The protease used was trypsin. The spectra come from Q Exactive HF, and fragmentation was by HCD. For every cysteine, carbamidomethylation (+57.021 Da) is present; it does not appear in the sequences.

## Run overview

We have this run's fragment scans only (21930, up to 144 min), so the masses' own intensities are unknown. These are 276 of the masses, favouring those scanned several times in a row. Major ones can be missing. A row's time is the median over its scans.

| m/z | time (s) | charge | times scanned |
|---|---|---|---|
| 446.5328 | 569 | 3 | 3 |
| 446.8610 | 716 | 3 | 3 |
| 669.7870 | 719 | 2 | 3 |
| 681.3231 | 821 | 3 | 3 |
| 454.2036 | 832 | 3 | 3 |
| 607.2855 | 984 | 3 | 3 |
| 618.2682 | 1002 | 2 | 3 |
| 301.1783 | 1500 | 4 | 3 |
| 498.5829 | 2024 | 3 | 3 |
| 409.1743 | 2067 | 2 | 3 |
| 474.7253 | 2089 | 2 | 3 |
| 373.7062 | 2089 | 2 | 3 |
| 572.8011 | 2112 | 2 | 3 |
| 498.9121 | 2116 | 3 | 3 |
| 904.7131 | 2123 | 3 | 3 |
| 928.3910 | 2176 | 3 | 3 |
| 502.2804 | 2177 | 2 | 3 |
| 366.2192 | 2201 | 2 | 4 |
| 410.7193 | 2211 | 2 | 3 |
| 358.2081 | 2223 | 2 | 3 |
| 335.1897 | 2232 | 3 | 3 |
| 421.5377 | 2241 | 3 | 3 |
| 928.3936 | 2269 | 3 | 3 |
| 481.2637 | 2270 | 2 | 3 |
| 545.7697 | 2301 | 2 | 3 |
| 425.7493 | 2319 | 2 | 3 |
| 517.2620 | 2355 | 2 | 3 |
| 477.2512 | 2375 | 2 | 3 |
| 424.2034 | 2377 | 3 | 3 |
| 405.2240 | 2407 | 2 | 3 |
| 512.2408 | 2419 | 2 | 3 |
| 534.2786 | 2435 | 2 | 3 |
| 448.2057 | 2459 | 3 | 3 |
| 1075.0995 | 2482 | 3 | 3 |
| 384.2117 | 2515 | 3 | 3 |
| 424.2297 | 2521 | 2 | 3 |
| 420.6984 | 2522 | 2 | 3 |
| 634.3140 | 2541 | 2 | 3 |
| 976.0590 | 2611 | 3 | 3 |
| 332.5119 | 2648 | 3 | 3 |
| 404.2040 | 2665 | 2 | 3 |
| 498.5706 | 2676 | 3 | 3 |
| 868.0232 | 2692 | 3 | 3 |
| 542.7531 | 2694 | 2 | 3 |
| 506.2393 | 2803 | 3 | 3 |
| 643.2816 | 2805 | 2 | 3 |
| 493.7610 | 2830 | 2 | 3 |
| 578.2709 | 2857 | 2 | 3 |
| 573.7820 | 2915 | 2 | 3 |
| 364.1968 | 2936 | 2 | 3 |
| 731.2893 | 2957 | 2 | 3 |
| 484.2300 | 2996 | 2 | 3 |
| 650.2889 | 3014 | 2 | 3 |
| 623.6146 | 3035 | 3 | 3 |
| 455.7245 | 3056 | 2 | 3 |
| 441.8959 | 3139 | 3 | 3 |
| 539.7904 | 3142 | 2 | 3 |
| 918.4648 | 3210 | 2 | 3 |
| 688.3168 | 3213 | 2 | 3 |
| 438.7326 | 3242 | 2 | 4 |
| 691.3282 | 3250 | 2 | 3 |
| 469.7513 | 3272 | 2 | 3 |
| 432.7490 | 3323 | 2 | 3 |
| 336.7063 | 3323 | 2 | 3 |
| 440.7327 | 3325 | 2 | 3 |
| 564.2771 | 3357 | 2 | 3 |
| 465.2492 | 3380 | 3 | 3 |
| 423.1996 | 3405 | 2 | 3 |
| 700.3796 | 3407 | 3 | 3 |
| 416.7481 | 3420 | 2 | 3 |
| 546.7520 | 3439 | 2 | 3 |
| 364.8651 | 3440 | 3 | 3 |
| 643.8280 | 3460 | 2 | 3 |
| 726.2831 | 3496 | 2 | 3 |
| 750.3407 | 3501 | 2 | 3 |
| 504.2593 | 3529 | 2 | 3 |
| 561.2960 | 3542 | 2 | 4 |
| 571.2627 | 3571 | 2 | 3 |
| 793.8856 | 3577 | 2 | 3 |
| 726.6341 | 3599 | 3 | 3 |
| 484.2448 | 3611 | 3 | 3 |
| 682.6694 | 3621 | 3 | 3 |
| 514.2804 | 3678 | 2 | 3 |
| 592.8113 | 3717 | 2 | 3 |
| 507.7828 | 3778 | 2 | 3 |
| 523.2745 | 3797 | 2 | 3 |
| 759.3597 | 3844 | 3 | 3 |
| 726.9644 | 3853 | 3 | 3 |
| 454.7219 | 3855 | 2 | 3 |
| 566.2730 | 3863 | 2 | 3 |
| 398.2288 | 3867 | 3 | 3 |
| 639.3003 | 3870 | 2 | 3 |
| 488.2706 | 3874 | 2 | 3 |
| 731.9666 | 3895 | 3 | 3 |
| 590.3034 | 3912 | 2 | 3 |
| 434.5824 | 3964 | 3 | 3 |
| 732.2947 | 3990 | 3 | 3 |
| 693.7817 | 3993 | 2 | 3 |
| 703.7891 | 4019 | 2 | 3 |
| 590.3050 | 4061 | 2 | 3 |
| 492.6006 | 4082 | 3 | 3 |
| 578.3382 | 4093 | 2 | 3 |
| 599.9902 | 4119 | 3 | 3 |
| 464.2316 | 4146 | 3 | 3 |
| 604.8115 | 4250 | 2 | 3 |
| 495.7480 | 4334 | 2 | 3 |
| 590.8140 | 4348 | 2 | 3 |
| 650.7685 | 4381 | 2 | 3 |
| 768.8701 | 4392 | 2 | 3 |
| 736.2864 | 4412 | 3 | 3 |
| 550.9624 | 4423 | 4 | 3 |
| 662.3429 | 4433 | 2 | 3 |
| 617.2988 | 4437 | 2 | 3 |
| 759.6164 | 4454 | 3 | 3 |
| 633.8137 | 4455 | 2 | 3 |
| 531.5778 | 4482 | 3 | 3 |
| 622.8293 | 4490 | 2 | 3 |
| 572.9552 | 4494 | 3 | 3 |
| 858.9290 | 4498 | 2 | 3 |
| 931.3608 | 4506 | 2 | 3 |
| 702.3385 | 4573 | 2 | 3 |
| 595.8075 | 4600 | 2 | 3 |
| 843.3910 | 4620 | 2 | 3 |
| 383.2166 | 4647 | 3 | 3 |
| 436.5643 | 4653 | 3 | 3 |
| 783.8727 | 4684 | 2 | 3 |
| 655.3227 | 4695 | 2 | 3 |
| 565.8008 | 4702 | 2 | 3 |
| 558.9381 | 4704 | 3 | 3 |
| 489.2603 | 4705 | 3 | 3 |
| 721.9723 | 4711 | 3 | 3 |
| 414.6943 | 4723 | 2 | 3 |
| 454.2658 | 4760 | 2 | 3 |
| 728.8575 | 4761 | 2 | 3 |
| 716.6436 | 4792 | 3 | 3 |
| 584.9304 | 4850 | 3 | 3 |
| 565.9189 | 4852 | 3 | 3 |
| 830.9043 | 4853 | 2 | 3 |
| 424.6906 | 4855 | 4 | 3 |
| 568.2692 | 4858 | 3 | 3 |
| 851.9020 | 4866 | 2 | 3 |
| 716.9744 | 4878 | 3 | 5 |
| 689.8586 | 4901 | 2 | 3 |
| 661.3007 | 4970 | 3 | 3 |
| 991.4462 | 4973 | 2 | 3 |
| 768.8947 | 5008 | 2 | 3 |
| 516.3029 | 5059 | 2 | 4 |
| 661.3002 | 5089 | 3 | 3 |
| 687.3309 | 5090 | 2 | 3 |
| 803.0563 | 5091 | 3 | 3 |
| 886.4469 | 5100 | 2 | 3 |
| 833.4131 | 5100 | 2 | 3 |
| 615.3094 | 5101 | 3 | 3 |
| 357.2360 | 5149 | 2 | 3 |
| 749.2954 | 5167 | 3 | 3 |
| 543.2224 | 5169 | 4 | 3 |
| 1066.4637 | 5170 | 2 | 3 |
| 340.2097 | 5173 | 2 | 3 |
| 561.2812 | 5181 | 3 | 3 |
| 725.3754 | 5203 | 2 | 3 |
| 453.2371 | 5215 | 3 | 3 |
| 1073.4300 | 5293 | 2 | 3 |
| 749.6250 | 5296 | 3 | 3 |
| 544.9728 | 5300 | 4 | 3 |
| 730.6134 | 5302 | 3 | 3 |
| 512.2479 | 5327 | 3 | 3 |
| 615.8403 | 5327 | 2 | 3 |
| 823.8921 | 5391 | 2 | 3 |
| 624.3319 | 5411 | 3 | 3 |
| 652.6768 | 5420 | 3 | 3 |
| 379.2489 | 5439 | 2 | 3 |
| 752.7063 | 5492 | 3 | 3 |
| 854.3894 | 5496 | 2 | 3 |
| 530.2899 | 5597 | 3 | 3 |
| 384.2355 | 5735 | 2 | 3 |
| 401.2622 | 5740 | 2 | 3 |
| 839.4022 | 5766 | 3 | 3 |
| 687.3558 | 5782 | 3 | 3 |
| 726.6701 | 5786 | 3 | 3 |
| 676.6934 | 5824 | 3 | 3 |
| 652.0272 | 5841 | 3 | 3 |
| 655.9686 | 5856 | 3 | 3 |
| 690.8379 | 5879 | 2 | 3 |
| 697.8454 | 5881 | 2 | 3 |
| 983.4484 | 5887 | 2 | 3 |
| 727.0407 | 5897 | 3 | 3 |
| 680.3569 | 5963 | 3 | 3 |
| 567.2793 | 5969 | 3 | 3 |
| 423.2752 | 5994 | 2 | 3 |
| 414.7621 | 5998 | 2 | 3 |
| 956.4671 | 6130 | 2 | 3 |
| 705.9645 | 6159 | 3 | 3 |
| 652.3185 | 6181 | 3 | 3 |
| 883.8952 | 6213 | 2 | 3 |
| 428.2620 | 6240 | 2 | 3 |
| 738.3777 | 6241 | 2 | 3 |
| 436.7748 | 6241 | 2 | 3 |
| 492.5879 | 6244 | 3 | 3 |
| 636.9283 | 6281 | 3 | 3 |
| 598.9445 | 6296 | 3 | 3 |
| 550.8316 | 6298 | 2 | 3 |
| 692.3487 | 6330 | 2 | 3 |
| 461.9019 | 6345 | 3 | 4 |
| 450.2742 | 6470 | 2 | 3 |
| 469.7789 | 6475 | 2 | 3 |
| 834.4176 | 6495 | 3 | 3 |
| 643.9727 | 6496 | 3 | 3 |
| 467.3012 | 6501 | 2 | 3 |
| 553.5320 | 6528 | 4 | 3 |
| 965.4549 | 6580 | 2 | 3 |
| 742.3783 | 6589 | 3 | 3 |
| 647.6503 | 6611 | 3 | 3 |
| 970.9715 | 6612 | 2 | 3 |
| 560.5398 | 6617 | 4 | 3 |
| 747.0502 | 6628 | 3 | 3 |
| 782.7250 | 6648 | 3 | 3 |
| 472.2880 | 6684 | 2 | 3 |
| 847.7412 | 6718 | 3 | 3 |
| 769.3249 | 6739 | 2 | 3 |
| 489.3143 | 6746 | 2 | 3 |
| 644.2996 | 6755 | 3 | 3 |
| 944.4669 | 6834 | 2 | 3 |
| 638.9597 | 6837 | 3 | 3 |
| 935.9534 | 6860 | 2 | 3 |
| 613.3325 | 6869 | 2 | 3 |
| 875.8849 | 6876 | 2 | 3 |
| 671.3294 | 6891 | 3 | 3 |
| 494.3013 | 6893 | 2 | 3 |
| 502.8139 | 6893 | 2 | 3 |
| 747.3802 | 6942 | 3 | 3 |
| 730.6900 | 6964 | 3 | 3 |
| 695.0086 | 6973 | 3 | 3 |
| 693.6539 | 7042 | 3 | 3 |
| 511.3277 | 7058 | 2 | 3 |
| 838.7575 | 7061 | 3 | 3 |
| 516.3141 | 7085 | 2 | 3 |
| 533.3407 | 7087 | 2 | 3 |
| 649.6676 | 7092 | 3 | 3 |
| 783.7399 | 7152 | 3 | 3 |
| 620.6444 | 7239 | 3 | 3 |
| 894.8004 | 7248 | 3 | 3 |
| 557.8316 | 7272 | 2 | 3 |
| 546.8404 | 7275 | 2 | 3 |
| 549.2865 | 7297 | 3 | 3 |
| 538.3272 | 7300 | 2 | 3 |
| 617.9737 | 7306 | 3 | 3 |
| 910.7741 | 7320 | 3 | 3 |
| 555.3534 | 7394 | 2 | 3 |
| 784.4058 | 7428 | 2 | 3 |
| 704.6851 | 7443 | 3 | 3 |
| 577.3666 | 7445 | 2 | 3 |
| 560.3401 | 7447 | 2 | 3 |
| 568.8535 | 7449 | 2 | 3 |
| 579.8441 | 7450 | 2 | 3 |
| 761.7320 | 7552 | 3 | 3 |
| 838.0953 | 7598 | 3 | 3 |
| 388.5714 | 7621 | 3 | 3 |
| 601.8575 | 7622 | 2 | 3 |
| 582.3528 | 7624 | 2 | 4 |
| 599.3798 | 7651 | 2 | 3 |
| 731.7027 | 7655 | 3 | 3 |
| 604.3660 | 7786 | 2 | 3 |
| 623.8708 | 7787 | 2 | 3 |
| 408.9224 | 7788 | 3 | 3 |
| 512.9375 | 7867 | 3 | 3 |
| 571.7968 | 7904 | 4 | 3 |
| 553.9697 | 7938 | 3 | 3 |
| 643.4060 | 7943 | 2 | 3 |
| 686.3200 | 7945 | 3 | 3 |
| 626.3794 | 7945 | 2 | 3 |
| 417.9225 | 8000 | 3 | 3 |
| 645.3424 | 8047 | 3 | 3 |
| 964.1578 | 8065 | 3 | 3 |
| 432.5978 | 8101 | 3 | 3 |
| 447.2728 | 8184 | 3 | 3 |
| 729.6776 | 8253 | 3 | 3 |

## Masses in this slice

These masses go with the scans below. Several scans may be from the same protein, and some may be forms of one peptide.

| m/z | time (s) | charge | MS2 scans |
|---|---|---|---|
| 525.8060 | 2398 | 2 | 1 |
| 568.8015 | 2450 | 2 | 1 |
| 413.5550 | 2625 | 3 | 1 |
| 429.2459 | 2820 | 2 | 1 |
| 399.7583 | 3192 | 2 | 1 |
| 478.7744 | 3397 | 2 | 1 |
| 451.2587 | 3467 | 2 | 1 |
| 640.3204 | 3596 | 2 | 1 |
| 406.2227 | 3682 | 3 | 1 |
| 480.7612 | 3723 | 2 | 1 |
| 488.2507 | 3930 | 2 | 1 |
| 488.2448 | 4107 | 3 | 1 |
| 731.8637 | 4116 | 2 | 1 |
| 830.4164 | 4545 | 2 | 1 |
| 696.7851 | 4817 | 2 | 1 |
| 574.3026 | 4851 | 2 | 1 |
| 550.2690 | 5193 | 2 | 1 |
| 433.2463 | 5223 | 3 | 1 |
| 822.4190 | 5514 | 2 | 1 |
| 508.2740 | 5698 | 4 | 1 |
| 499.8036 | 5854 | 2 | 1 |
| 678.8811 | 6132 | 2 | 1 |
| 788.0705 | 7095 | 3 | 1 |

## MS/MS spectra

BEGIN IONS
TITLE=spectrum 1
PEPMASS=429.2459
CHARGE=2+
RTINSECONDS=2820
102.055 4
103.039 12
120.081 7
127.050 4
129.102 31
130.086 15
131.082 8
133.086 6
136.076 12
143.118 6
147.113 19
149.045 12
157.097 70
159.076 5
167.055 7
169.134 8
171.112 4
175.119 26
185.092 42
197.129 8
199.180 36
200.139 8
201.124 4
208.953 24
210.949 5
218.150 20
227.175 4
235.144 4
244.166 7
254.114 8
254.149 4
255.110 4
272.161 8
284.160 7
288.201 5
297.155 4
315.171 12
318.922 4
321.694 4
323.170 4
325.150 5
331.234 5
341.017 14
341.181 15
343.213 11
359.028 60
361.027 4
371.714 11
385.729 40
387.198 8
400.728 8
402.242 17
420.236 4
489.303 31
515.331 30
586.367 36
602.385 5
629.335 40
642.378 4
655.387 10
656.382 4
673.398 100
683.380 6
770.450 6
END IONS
Identified fragments: int(SA-CO) (131.08), a2 (157.10), int(SA) (159.08), y1 (175.12), b2 (185.09), b3-H2O (254.11), int(SAL-H2O) (254.15), int(SAL) (272.16), y2 (288.20), b4-H2O (325.15), y7++ (385.73), y3 (402.24), p-H2O++ (420.24), y4 (515.33), y5 (586.37), y6-H2O (655.39), y6 (673.40), y7 (770.45)
Leading candidate: SPSALNLR
Match probability: 0.99

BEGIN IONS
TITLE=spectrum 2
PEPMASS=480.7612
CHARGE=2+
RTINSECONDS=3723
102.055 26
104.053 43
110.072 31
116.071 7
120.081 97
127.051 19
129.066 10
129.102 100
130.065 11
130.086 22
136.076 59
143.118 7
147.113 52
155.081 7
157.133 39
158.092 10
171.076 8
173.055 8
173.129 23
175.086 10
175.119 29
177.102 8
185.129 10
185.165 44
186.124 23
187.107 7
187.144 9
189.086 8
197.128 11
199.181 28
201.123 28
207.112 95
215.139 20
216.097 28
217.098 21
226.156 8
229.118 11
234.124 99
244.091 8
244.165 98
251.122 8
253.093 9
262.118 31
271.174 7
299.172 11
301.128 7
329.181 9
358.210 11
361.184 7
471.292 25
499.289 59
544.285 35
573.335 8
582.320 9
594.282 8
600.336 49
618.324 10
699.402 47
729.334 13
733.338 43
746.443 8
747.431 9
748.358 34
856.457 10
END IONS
Identified fragments: imm(E) (102.06), imm(F) (120.08), y1-H2O (129.10), y1-NH3 (130.09), y1 (147.11), y2-H2O (226.16), a2 (234.12), y2 (244.17), b2 (262.12), y3 (358.21), b3 (361.18), y4 (471.29), y5-H2O (582.32), y5 (600.34), y6 (699.40)
Leading candidate: NFVEINPK
Match probability: 0.99

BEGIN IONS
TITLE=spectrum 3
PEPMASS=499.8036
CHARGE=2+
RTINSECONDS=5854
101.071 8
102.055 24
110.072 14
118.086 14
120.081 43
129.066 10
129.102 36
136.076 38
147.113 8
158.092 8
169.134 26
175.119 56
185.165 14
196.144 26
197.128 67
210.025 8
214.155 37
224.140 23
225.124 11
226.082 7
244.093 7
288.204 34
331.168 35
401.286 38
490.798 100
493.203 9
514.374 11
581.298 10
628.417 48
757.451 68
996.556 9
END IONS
Identified fragments: a1 (101.07), imm(E) (102.06), y1-NH3 (158.09), y1 (175.12), a2 (214.16), b2-H2O (224.14), b2-NH3 (225.12), int(EN-H2O) (226.08), int(EN) (244.09), y2 (288.20), y3 (401.29), p-H2O++ (490.80), y4 (514.37), b5-NH3 (581.30), y5 (628.42), y6 (757.45)
Leading candidate: QLENLLLR
Match probability: 0.99

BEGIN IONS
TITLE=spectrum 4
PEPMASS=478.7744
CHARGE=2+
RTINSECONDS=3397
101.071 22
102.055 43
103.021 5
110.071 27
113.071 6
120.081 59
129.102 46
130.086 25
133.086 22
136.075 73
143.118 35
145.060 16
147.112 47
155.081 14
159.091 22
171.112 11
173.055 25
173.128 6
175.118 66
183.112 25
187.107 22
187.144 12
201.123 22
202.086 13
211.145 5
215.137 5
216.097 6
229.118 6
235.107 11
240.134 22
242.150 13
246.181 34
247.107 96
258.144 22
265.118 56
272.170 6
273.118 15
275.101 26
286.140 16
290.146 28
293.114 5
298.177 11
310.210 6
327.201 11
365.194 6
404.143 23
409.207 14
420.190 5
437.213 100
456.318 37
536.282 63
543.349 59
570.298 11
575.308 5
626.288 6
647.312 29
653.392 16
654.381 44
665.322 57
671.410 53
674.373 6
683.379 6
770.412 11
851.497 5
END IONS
Identified fragments: imm(Q) (101.07), y1-H2O (129.10), y1-NH3 (130.09), a2 (145.06), y1 (147.11), b2 (173.06), y2 (246.18), a3 (258.14), b3 (286.14), int(SPI) (298.18), int(PIV) (310.21), y6-H2O++ (327.20), y4 (456.32), y5 (543.35), y6-H2O (653.39), y6-NH3 (654.38), y6 (671.41)
Leading candidate: DGLQSPIVK
Match probability: 0.99

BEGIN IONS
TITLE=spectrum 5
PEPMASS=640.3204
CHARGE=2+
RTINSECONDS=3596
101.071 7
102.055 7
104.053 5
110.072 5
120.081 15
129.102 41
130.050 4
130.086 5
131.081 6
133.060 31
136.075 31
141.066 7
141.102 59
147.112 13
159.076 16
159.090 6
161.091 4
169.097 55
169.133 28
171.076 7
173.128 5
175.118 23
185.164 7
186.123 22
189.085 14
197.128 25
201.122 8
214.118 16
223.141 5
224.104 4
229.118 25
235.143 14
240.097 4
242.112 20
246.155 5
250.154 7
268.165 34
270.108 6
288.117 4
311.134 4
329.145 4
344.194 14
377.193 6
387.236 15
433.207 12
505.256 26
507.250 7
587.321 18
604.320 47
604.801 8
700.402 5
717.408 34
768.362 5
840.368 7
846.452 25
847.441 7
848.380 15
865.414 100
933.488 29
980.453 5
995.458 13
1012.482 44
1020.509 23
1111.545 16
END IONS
Identified fragments: imm(Q) (101.07), imm(E) (102.06), imm(M) (104.05), a2 (131.08), b2-H2O (141.07), b2 (159.08), y1 (175.12), b3-H2O (242.11), y2 (246.16), b4-H2O (329.15), y3 (377.19), y4 (505.26), y5 (604.32), y6 (717.41), y7 (846.45), y8 (933.49), y9 (1020.51)
Leading candidate: GTTSSEIVQMAR
Match probability: 0.99

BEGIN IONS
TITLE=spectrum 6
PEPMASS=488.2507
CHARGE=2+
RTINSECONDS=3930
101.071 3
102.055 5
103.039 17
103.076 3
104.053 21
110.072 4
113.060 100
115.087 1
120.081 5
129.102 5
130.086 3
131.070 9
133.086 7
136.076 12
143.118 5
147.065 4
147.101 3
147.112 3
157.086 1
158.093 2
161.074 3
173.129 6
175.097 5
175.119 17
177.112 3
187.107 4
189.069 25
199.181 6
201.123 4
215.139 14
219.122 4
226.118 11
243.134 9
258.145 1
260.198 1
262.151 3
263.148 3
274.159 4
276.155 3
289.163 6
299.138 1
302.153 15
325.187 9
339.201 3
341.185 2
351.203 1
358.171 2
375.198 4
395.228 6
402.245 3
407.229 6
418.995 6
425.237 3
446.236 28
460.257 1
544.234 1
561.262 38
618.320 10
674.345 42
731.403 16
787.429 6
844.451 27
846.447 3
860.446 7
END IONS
Identified fragments: imm(E) (102.06), imm(M) (104.05), y1-NH3 (158.09), a2 (161.07), y1 (175.12), b2 (189.07), a3 (274.16), b3 (302.15), y3-NH3 (358.17), y3 (375.20), y4 (446.24), y5-NH3 (544.23), y5 (561.26), y6 (674.35), y7 (787.43), y8 (844.45)
Leading candidate: MGIIDAAER
Match probability: 0.99

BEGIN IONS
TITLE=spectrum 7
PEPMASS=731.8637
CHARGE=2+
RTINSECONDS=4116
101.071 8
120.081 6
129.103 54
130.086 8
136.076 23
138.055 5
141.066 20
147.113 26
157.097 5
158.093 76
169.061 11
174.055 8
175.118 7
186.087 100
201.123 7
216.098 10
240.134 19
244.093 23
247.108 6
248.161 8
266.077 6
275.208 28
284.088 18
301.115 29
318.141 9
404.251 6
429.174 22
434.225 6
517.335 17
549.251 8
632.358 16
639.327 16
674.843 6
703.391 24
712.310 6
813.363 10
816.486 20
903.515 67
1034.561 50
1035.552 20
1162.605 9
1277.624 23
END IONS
Identified fragments: imm(Q) (101.07), y1-H2O (129.10), y1-NH3 (130.09), y1 (147.11), a2 (158.09), b2-NH3 (169.06), b2 (186.09), int(SL) (201.12), int(DQ-CO) (216.10), int(DQ) (244.09), y2 (275.21), b3-NH3 (284.09), b3 (301.12), y3 (404.25), b4 (429.17), y4 (517.34), y5 (632.36), y11++ (639.33), y12++ (674.84), y6 (703.39), b8-H2O (813.36), y7 (816.49), y8 (903.52), y9 (1034.56), y10 (1162.61), y11 (1277.62)
Leading candidate: NADQMSLADIEKK
Match probability: 0.99

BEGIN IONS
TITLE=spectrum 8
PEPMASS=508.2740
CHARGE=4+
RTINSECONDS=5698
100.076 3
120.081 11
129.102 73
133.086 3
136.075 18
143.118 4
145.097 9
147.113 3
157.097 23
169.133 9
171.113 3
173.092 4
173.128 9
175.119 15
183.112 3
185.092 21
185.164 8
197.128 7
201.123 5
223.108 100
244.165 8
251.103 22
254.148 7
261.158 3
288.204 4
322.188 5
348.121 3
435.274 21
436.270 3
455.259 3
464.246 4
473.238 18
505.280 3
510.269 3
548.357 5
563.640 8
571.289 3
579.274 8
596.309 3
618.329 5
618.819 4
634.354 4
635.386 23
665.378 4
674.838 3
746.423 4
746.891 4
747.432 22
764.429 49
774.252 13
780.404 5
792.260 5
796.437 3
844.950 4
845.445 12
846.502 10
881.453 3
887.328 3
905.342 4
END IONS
Identified fragments: imm(F) (120.08), a2 (129.10), b2 (157.10), y1 (175.12), b3 (254.15), y2 (322.19), int(TDM) (348.12), y3 (435.27), y8++ (505.28), y14+++ (563.64), y10++ (618.33), y5 (665.38), y12++ (746.89), y6 (780.40), y13++ (796.44), y14++ (844.95), b16-H2O++ (845.45), y7 (881.45)
Leading candidate: GVPSPVKEPEKTDMVIFR isolated at M+1
Match probability: 0.99

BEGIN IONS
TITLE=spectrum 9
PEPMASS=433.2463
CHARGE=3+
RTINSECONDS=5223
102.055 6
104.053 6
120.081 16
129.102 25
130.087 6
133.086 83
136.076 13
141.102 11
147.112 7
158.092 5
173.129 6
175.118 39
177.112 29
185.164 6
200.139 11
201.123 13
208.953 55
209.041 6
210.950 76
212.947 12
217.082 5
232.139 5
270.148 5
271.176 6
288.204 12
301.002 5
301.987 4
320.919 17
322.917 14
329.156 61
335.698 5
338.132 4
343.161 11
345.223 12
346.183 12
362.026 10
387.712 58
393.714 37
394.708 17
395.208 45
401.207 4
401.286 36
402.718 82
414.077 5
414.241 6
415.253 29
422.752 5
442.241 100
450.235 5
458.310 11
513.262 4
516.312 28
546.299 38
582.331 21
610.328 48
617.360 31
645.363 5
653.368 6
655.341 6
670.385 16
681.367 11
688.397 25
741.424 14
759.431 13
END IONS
Identified fragments: y1-NH3 (158.09), y1 (175.12), b5++ (270.15), y2-NH3 (271.18), y2 (288.20), b3 (329.16), y6-H2O++ (335.70), y3 (401.29), b4 (442.24), y4 (516.31), a6 (582.33), b6 (610.33), y5 (617.36), a7 (653.37), y6-H2O (670.39), b7 (681.37), y6 (688.40), y7-H2O (741.42), y7 (759.43)
Leading candidate: RGDLPAATDILR
Match probability: 0.99

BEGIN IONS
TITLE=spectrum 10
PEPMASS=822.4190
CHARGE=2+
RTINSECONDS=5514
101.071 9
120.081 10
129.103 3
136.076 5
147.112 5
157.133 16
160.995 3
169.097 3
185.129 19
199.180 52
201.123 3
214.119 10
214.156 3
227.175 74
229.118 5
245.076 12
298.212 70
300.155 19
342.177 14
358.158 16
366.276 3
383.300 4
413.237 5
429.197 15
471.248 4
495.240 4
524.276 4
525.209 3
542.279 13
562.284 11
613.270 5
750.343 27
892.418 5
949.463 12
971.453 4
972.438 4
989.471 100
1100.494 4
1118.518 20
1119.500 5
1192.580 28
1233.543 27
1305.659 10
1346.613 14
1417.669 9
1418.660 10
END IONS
Identified fragments: y1-H2O (129.10), y1 (147.11), int(LA-CO) (157.13), int(PA) (169.10), int(LA) (185.13), a2 (199.18), int(LD-CO) (201.12), b2 (227.18), int(LD) (229.12), int(DE) (245.08), b3 (298.21), int(ALD) (300.16), int(LDE) (358.16), int(LALD) (413.24), int(ALDE) (429.20), y10++ (495.24), y5 (562.28), y7 (750.34), y9 (892.42), y10-H2O (971.45), y10-NH3 (972.44), y10 (989.47), y11-H2O (1100.49), y11 (1118.52), y12 (1233.54), y13 (1346.61), y14 (1417.67)
Leading candidate: LLALDEPAAGMNATEK
Match probability: 0.99

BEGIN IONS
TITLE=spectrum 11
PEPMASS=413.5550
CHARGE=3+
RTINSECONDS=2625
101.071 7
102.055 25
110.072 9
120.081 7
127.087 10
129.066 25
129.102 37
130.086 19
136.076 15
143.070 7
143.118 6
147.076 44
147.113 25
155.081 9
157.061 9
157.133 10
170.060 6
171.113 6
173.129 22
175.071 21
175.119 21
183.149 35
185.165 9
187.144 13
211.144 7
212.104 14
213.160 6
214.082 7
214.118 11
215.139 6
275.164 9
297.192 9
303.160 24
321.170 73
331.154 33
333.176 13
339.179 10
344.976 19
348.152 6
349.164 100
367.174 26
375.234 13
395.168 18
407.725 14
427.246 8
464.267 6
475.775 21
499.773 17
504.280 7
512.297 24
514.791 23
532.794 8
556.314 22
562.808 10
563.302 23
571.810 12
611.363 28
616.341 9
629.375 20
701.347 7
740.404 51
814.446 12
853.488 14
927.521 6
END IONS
Identified fragments: imm(E) (102.06), imm(H) (110.07), a2 (147.08), b2-H2O (157.06), b2 (175.07), y1 (175.12), int(GGP) (212.10), b3-H2O (214.08), y3 (375.23), y7++ (427.25), y8++ (475.78), y9++ (504.28), y4 (512.30), y10++ (532.79), y5 (611.36), y6 (740.40), y7 (853.49)
Leading candidate: SSGGPIEVHTVR
Match probability: 0.99

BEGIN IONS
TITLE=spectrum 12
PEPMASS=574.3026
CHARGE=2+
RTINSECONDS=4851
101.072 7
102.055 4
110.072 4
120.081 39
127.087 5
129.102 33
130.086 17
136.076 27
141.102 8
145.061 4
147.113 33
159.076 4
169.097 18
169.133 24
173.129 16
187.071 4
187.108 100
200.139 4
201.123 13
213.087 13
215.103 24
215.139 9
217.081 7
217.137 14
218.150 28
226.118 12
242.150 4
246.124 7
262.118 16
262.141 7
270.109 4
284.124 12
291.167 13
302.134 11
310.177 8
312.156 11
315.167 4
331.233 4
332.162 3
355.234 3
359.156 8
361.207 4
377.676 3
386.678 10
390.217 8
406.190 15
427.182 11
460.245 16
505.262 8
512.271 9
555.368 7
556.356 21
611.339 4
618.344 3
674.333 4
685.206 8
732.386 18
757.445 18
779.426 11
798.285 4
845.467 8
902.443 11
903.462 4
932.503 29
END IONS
Identified fragments: y1-H2O (129.10), y1-NH3 (130.09), y1 (147.11), a2 (187.11), b2 (215.10), b3-H2O (284.12), y3 (291.17), b3 (302.13), int(SLN) (315.17), int(VDGS) (359.16), y4 (406.19), y5 (505.26), y6 (618.34), y7 (732.39), y8 (845.47), y9 (932.50)
Leading candidate: DVSLNLVDGSK isolated at M+1
Match probability: 0.99

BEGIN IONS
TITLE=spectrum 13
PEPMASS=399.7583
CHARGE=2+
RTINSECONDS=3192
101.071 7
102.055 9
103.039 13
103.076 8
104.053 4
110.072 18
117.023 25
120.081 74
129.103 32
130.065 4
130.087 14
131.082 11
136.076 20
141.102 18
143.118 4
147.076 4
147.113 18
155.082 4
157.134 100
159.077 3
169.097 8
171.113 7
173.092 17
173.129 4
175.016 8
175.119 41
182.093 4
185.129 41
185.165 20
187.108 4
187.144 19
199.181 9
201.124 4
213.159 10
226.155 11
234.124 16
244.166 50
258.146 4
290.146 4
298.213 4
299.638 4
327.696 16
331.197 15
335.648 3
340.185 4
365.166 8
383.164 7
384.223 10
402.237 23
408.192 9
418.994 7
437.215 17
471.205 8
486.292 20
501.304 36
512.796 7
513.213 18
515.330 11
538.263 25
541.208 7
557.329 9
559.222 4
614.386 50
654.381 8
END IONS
Identified fragments: y1-H2O (129.10), y1-NH3 (130.09), y1 (147.11), a2 (157.13), b2 (185.13), y2-H2O (226.16), y2 (244.17), int(VAS) (258.15), b3 (298.21), y3 (331.20), y4-H2O (384.22), y4 (402.24), y5 (501.30), y6 (614.39)
Leading candidate: ALLVASPK
Match probability: 0.99

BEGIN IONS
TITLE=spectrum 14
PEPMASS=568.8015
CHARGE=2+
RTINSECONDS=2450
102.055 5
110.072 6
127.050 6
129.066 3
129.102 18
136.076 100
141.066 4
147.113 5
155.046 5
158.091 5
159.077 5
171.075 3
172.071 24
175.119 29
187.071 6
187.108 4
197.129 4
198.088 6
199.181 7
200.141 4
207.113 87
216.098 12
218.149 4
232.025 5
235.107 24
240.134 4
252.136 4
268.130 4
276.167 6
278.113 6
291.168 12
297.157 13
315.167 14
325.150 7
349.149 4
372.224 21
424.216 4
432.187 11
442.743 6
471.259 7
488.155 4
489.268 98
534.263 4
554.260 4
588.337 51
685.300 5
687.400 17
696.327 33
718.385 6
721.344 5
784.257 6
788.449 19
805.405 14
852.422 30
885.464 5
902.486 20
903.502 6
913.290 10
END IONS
Identified fragments: y1-H2O (129.10), imm(Y) (136.08), y1 (147.11), y2-NH3 (187.11), int(VP) (197.13), int(NT-H2O) (198.09), a2 (207.11), int(NT) (216.10), b2 (235.11), int(YN) (278.11), y3 (291.17), int(NTV-H2O) (297.16), int(NTV) (315.17), b3 (349.15), b4-H2O (432.19), y9-H2O++ (442.74), y5-H2O (471.26), y5 (489.27), y6 (588.34), y7 (687.40), y8 (788.45), y9-NH3 (885.46), y9 (902.49)
Leading candidate: AYNTVVPTSGK
Match probability: 0.99

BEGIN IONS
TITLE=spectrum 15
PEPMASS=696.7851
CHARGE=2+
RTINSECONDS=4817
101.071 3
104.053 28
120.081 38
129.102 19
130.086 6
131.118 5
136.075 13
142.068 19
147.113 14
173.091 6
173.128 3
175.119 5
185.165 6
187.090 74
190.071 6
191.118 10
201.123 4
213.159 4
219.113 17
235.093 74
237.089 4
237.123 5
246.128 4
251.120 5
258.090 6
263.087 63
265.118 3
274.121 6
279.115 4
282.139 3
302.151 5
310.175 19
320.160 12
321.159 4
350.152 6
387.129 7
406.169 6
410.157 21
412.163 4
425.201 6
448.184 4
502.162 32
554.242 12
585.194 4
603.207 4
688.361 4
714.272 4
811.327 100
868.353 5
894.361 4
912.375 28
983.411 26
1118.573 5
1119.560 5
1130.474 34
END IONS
Identified fragments: imm(M) (104.05), imm(F) (120.08), y1-H2O (129.10), y1-NH3 (130.09), imm(Y) (136.08), y1 (147.11), int(AT) (173.09), int(FA-CO) (191.12), int(FA) (219.11), a2 (235.09), int(MF-CO) (251.12), int(PC) (258.09), b2 (263.09), int(MF) (279.12), int(FAT-H2O) (302.15), y2 (310.18), int(FAT) (320.16), int(MFA) (350.15), int(PCE) (387.13), y6++ (406.17), b3 (410.16), y3 (425.20), y7-NH3++ (448.18), int(PCED) (502.16), y4 (554.24), y5 (714.27), y6 (811.33), y7-H2O (894.36), y7 (912.38), y8 (983.41), y9 (1130.47)
Leading candidate: MMFATPCEDYK
Match probability: 0.99

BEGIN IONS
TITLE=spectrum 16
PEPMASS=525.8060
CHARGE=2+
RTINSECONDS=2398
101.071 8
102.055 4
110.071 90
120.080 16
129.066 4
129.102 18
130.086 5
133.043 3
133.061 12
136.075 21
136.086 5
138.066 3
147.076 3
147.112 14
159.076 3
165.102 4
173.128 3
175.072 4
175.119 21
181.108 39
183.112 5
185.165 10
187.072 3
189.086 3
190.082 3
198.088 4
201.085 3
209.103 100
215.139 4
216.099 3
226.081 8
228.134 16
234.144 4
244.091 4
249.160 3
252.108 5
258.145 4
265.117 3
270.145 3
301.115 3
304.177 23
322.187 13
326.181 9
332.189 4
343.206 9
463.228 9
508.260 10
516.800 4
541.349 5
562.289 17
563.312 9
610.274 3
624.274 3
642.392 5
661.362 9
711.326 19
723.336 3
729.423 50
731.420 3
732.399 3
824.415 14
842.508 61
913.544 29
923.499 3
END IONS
Identified fragments: imm(H) (110.07), y1 (175.12), a2 (181.11), int(ST) (189.09), b2 (209.10), b3-H2O (304.18), b3 (322.19), y3-NH3 (326.18), y3 (343.21), p-H2O++ (516.80), y5 (541.35), y6 (642.39), y7 (729.42), y8 (842.51), y9 (913.54)
Leading candidate: HAISTVVPAR
Match probability: 0.99

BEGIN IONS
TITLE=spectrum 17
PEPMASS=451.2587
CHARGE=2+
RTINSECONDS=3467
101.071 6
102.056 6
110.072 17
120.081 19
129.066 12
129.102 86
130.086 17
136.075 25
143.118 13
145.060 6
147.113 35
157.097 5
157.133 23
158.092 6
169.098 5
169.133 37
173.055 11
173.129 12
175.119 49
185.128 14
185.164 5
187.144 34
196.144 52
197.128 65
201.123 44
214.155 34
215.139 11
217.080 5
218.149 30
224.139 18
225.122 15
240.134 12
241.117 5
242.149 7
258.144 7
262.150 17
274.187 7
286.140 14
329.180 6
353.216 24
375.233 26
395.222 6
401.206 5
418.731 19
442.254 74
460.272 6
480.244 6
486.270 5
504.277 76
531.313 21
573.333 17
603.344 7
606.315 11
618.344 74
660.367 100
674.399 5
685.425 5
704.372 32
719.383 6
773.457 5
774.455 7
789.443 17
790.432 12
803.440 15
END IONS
Identified fragments: a1 (101.07), imm(E) (102.06), y1-NH3 (158.09), y1 (175.12), a2 (214.16), b2-H2O (224.14), b2-NH3 (225.12), b2 (242.15), y2 (262.15), int(GVE) (286.14), y3 (375.23), p-H2O++ (442.25), y4-H2O (486.27), y4 (504.28), y5 (603.34), y6 (660.37), y7 (773.46)
Leading candidate: QLGVELSR
Match probability: 0.99

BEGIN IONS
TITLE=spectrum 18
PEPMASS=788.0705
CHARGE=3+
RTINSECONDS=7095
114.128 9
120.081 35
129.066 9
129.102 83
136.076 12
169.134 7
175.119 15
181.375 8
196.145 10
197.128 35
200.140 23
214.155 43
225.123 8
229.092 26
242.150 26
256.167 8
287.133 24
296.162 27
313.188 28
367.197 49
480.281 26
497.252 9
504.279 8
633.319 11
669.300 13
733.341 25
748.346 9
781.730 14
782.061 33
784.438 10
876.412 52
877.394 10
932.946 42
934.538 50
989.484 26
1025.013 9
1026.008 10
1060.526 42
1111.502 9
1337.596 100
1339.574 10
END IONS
Identified fragments: imm(F) (120.08), y1 (175.12), int(AK) (200.14), a2 (214.16), b2-NH3 (225.12), b2 (242.15), int(LAA) (256.17), int(GGTA) (287.13), b3-NH3 (296.16), b3 (313.19), b4-NH3 (367.20), b5-NH3 (480.28), y4 (504.28), y5 (633.32), y11++ (669.30), y12++ (733.34), y6 (748.35), p-H2O+++ (781.73), p-NH3+++ (782.06), y16++ (876.41), y7-H2O (877.39), y17++ (932.95), y18++ (989.48), y19++ (1025.01), y20++ (1060.53), y9 (1111.50), y11 (1337.60)
Leading candidate: QLAALLGGTAKPEESFDETLDR isolated at M+1
Match probability: 0.99

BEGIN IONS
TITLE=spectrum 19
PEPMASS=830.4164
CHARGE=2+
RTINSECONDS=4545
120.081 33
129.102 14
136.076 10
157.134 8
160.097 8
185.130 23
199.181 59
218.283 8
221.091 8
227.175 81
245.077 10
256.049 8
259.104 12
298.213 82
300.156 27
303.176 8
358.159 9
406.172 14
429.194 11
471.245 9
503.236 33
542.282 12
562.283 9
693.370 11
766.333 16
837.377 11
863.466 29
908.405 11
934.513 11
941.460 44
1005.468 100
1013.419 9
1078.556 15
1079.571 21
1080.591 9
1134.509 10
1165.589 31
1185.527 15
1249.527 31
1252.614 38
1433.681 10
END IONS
Relative to scan 10, the neutral mass is about 15.99 Da heavier. Shared peaks include scan 10's b2, b3 and y5. Shifted by that mass, divided by the ion's charge: that scan's y7 to 766.33, y9 to 908.41, y10 to 1005.47, y10++ to 503.24, y11 to 1134.51.
Identified fragments: y1-H2O (129.10), int(LA-CO) (157.13), int(LA) (185.13), a2 (199.18), b2 (227.18), int(DE) (245.08), b3 (298.21), int(ALD) (300.16), int(LDE) (358.16), y10++ (503.24), y5 (562.28), y7 (766.33), y8 (837.38), y9 (908.41), y10 (1005.47), y11 (1134.51), y12 (1249.53)
Leading candidate: LLALDEPAAGM(ox)NATEK
Match probability: 0.99

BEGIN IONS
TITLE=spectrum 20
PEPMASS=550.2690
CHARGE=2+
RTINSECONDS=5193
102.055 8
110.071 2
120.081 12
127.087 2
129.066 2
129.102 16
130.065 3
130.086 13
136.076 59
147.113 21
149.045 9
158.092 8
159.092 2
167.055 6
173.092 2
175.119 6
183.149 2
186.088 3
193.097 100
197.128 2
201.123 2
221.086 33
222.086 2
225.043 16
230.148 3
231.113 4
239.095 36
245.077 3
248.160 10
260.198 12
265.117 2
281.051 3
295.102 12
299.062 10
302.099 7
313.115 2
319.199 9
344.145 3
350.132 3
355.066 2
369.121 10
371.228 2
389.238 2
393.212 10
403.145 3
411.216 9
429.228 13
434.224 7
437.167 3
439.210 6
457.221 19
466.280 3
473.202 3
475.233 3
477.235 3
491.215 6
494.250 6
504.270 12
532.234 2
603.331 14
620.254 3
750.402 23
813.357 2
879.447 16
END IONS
Identified fragments: imm(E) (102.06), imm(F) (120.08), y1-H2O (129.10), y1-NH3 (130.09), imm(Y) (136.08), y1 (147.11), a2 (193.10), int(DE) (245.08), y2 (260.20), int(VDE) (344.15), b3 (350.13), y3-H2O (371.23), y3 (389.24), int(EFVD) (491.22), y4 (504.27), y5 (603.33), y6 (750.40), y7 (879.45)
Leading candidate: GYEFVDEIK
Match probability: 0.99

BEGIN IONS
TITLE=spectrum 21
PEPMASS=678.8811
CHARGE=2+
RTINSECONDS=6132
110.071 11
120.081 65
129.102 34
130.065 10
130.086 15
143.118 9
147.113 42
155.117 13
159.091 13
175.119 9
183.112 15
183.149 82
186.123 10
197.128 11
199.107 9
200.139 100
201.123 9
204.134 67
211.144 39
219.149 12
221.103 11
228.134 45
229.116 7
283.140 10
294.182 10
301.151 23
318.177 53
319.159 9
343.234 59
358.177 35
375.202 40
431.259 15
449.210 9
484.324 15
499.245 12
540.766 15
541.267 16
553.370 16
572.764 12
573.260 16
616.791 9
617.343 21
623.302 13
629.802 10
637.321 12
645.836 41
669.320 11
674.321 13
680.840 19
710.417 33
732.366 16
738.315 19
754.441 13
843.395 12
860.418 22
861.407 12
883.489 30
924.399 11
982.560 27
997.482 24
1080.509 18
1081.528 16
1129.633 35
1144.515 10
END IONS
Identified fragments: imm(F) (120.08), y1-H2O (129.10), y1-NH3 (130.09), y1 (147.11), a2 (200.14), b2 (228.13), y3 (343.23), b3-NH3 (358.18), b3 (375.20), y5 (553.37), y7 (754.44), y8 (883.49), y9 (982.56), y10 (1129.63)
Leading candidate: NLFVESNPIPVK
Match probability: 0.99

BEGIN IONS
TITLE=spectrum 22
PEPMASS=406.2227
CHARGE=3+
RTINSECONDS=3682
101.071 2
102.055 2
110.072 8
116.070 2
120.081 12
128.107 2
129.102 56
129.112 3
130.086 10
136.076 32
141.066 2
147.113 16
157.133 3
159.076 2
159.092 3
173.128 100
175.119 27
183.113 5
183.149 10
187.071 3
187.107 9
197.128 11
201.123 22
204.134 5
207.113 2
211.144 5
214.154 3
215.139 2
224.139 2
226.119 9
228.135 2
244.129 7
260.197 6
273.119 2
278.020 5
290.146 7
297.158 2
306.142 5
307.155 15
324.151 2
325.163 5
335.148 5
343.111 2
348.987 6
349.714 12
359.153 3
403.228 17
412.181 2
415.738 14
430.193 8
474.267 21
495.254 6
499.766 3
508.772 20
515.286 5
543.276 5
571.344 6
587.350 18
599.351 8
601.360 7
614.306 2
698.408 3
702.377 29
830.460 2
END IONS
Identified fragments: int(AD-CO) (159.08), a2 (173.13), y1 (175.12), b2-H2O (183.11), int(AD) (187.07), b2 (201.12), int(DK) (244.13), y2-NH3 (273.12), y2 (290.15), int(DKD) (359.15), y3 (403.23), y7++ (415.74), int(ADKD) (430.19), y4 (474.27), y9-H2O++ (499.77), y9++ (508.77), b5 (515.29), y5 (587.35), y6 (702.38)
Leading candidate: SLADKDLALDR
Match probability: 0.99

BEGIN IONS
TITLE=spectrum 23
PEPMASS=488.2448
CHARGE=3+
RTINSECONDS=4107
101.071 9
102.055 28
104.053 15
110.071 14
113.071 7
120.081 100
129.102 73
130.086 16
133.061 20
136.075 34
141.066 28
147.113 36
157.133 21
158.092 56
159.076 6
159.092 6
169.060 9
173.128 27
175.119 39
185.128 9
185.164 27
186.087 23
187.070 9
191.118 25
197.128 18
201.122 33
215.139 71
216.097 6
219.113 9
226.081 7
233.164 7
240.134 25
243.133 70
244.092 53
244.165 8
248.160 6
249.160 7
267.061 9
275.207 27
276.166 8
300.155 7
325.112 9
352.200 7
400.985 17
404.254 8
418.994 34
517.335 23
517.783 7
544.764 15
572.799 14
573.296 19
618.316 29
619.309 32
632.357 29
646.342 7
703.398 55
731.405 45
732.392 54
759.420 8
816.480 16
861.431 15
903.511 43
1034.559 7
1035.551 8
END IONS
The same neutral mass as scan 7, at another charge and at about the same time. The peaks in common include scan 7's y2, y3, y4, y5, y6, y7, y8 and y9.
Identified fragments: imm(Q) (101.07), imm(E) (102.06), imm(M) (104.05), y1-H2O (129.10), y1-NH3 (130.09), y1 (147.11), a2 (158.09), b2-NH3 (169.06), b2 (186.09), y2 (275.21), int(LAD) (300.16), y6++ (352.20), y3 (404.25), y4 (517.34), y9++ (517.78), y10-H2O++ (572.80), y10-NH3++ (573.30), y5 (632.36), y6 (703.40), y7 (816.48), y8 (903.51), y9 (1034.56)
Leading candidate: NADQMSLADIEKK
Match probability: 0.99

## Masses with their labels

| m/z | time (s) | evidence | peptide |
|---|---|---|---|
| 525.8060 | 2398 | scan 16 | HAISTVVPAR |
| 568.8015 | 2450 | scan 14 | AYNTVVPTSGK |
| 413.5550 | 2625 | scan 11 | SSGGPIEVHTVR |
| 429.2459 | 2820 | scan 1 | SPSALNLR |
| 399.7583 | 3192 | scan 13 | ALLVASPK |
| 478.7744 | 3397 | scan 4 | DGLQSPIVK |
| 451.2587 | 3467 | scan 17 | QLGVELSR |
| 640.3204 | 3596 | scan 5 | GTTSSEIVQMAR |
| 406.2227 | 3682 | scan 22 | SLADKDLALDR |
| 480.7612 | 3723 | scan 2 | NFVEINPK |
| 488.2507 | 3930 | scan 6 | MGIIDAAER |
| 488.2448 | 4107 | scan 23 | NADQMSLADIEKK |
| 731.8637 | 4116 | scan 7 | NADQMSLADIEKK |
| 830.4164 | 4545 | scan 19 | LLALDEPAAGM(ox)NATEK |
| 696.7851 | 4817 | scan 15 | MMFATPCEDYK |
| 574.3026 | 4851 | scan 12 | DVSLNLVDGSK isolated at M+1 |
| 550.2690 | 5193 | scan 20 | GYEFVDEIK |
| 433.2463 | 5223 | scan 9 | RGDLPAATDILR |
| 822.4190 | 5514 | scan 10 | LLALDEPAAGMNATEK |
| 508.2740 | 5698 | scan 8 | GVPSPVKEPEKTDMVIFR isolated at M+1 |
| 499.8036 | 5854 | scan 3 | QLENLLLR |
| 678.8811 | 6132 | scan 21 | NLFVESNPIPVK |
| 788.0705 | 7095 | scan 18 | QLAALLGGTAKPEESFDETLDR isolated at M+1 |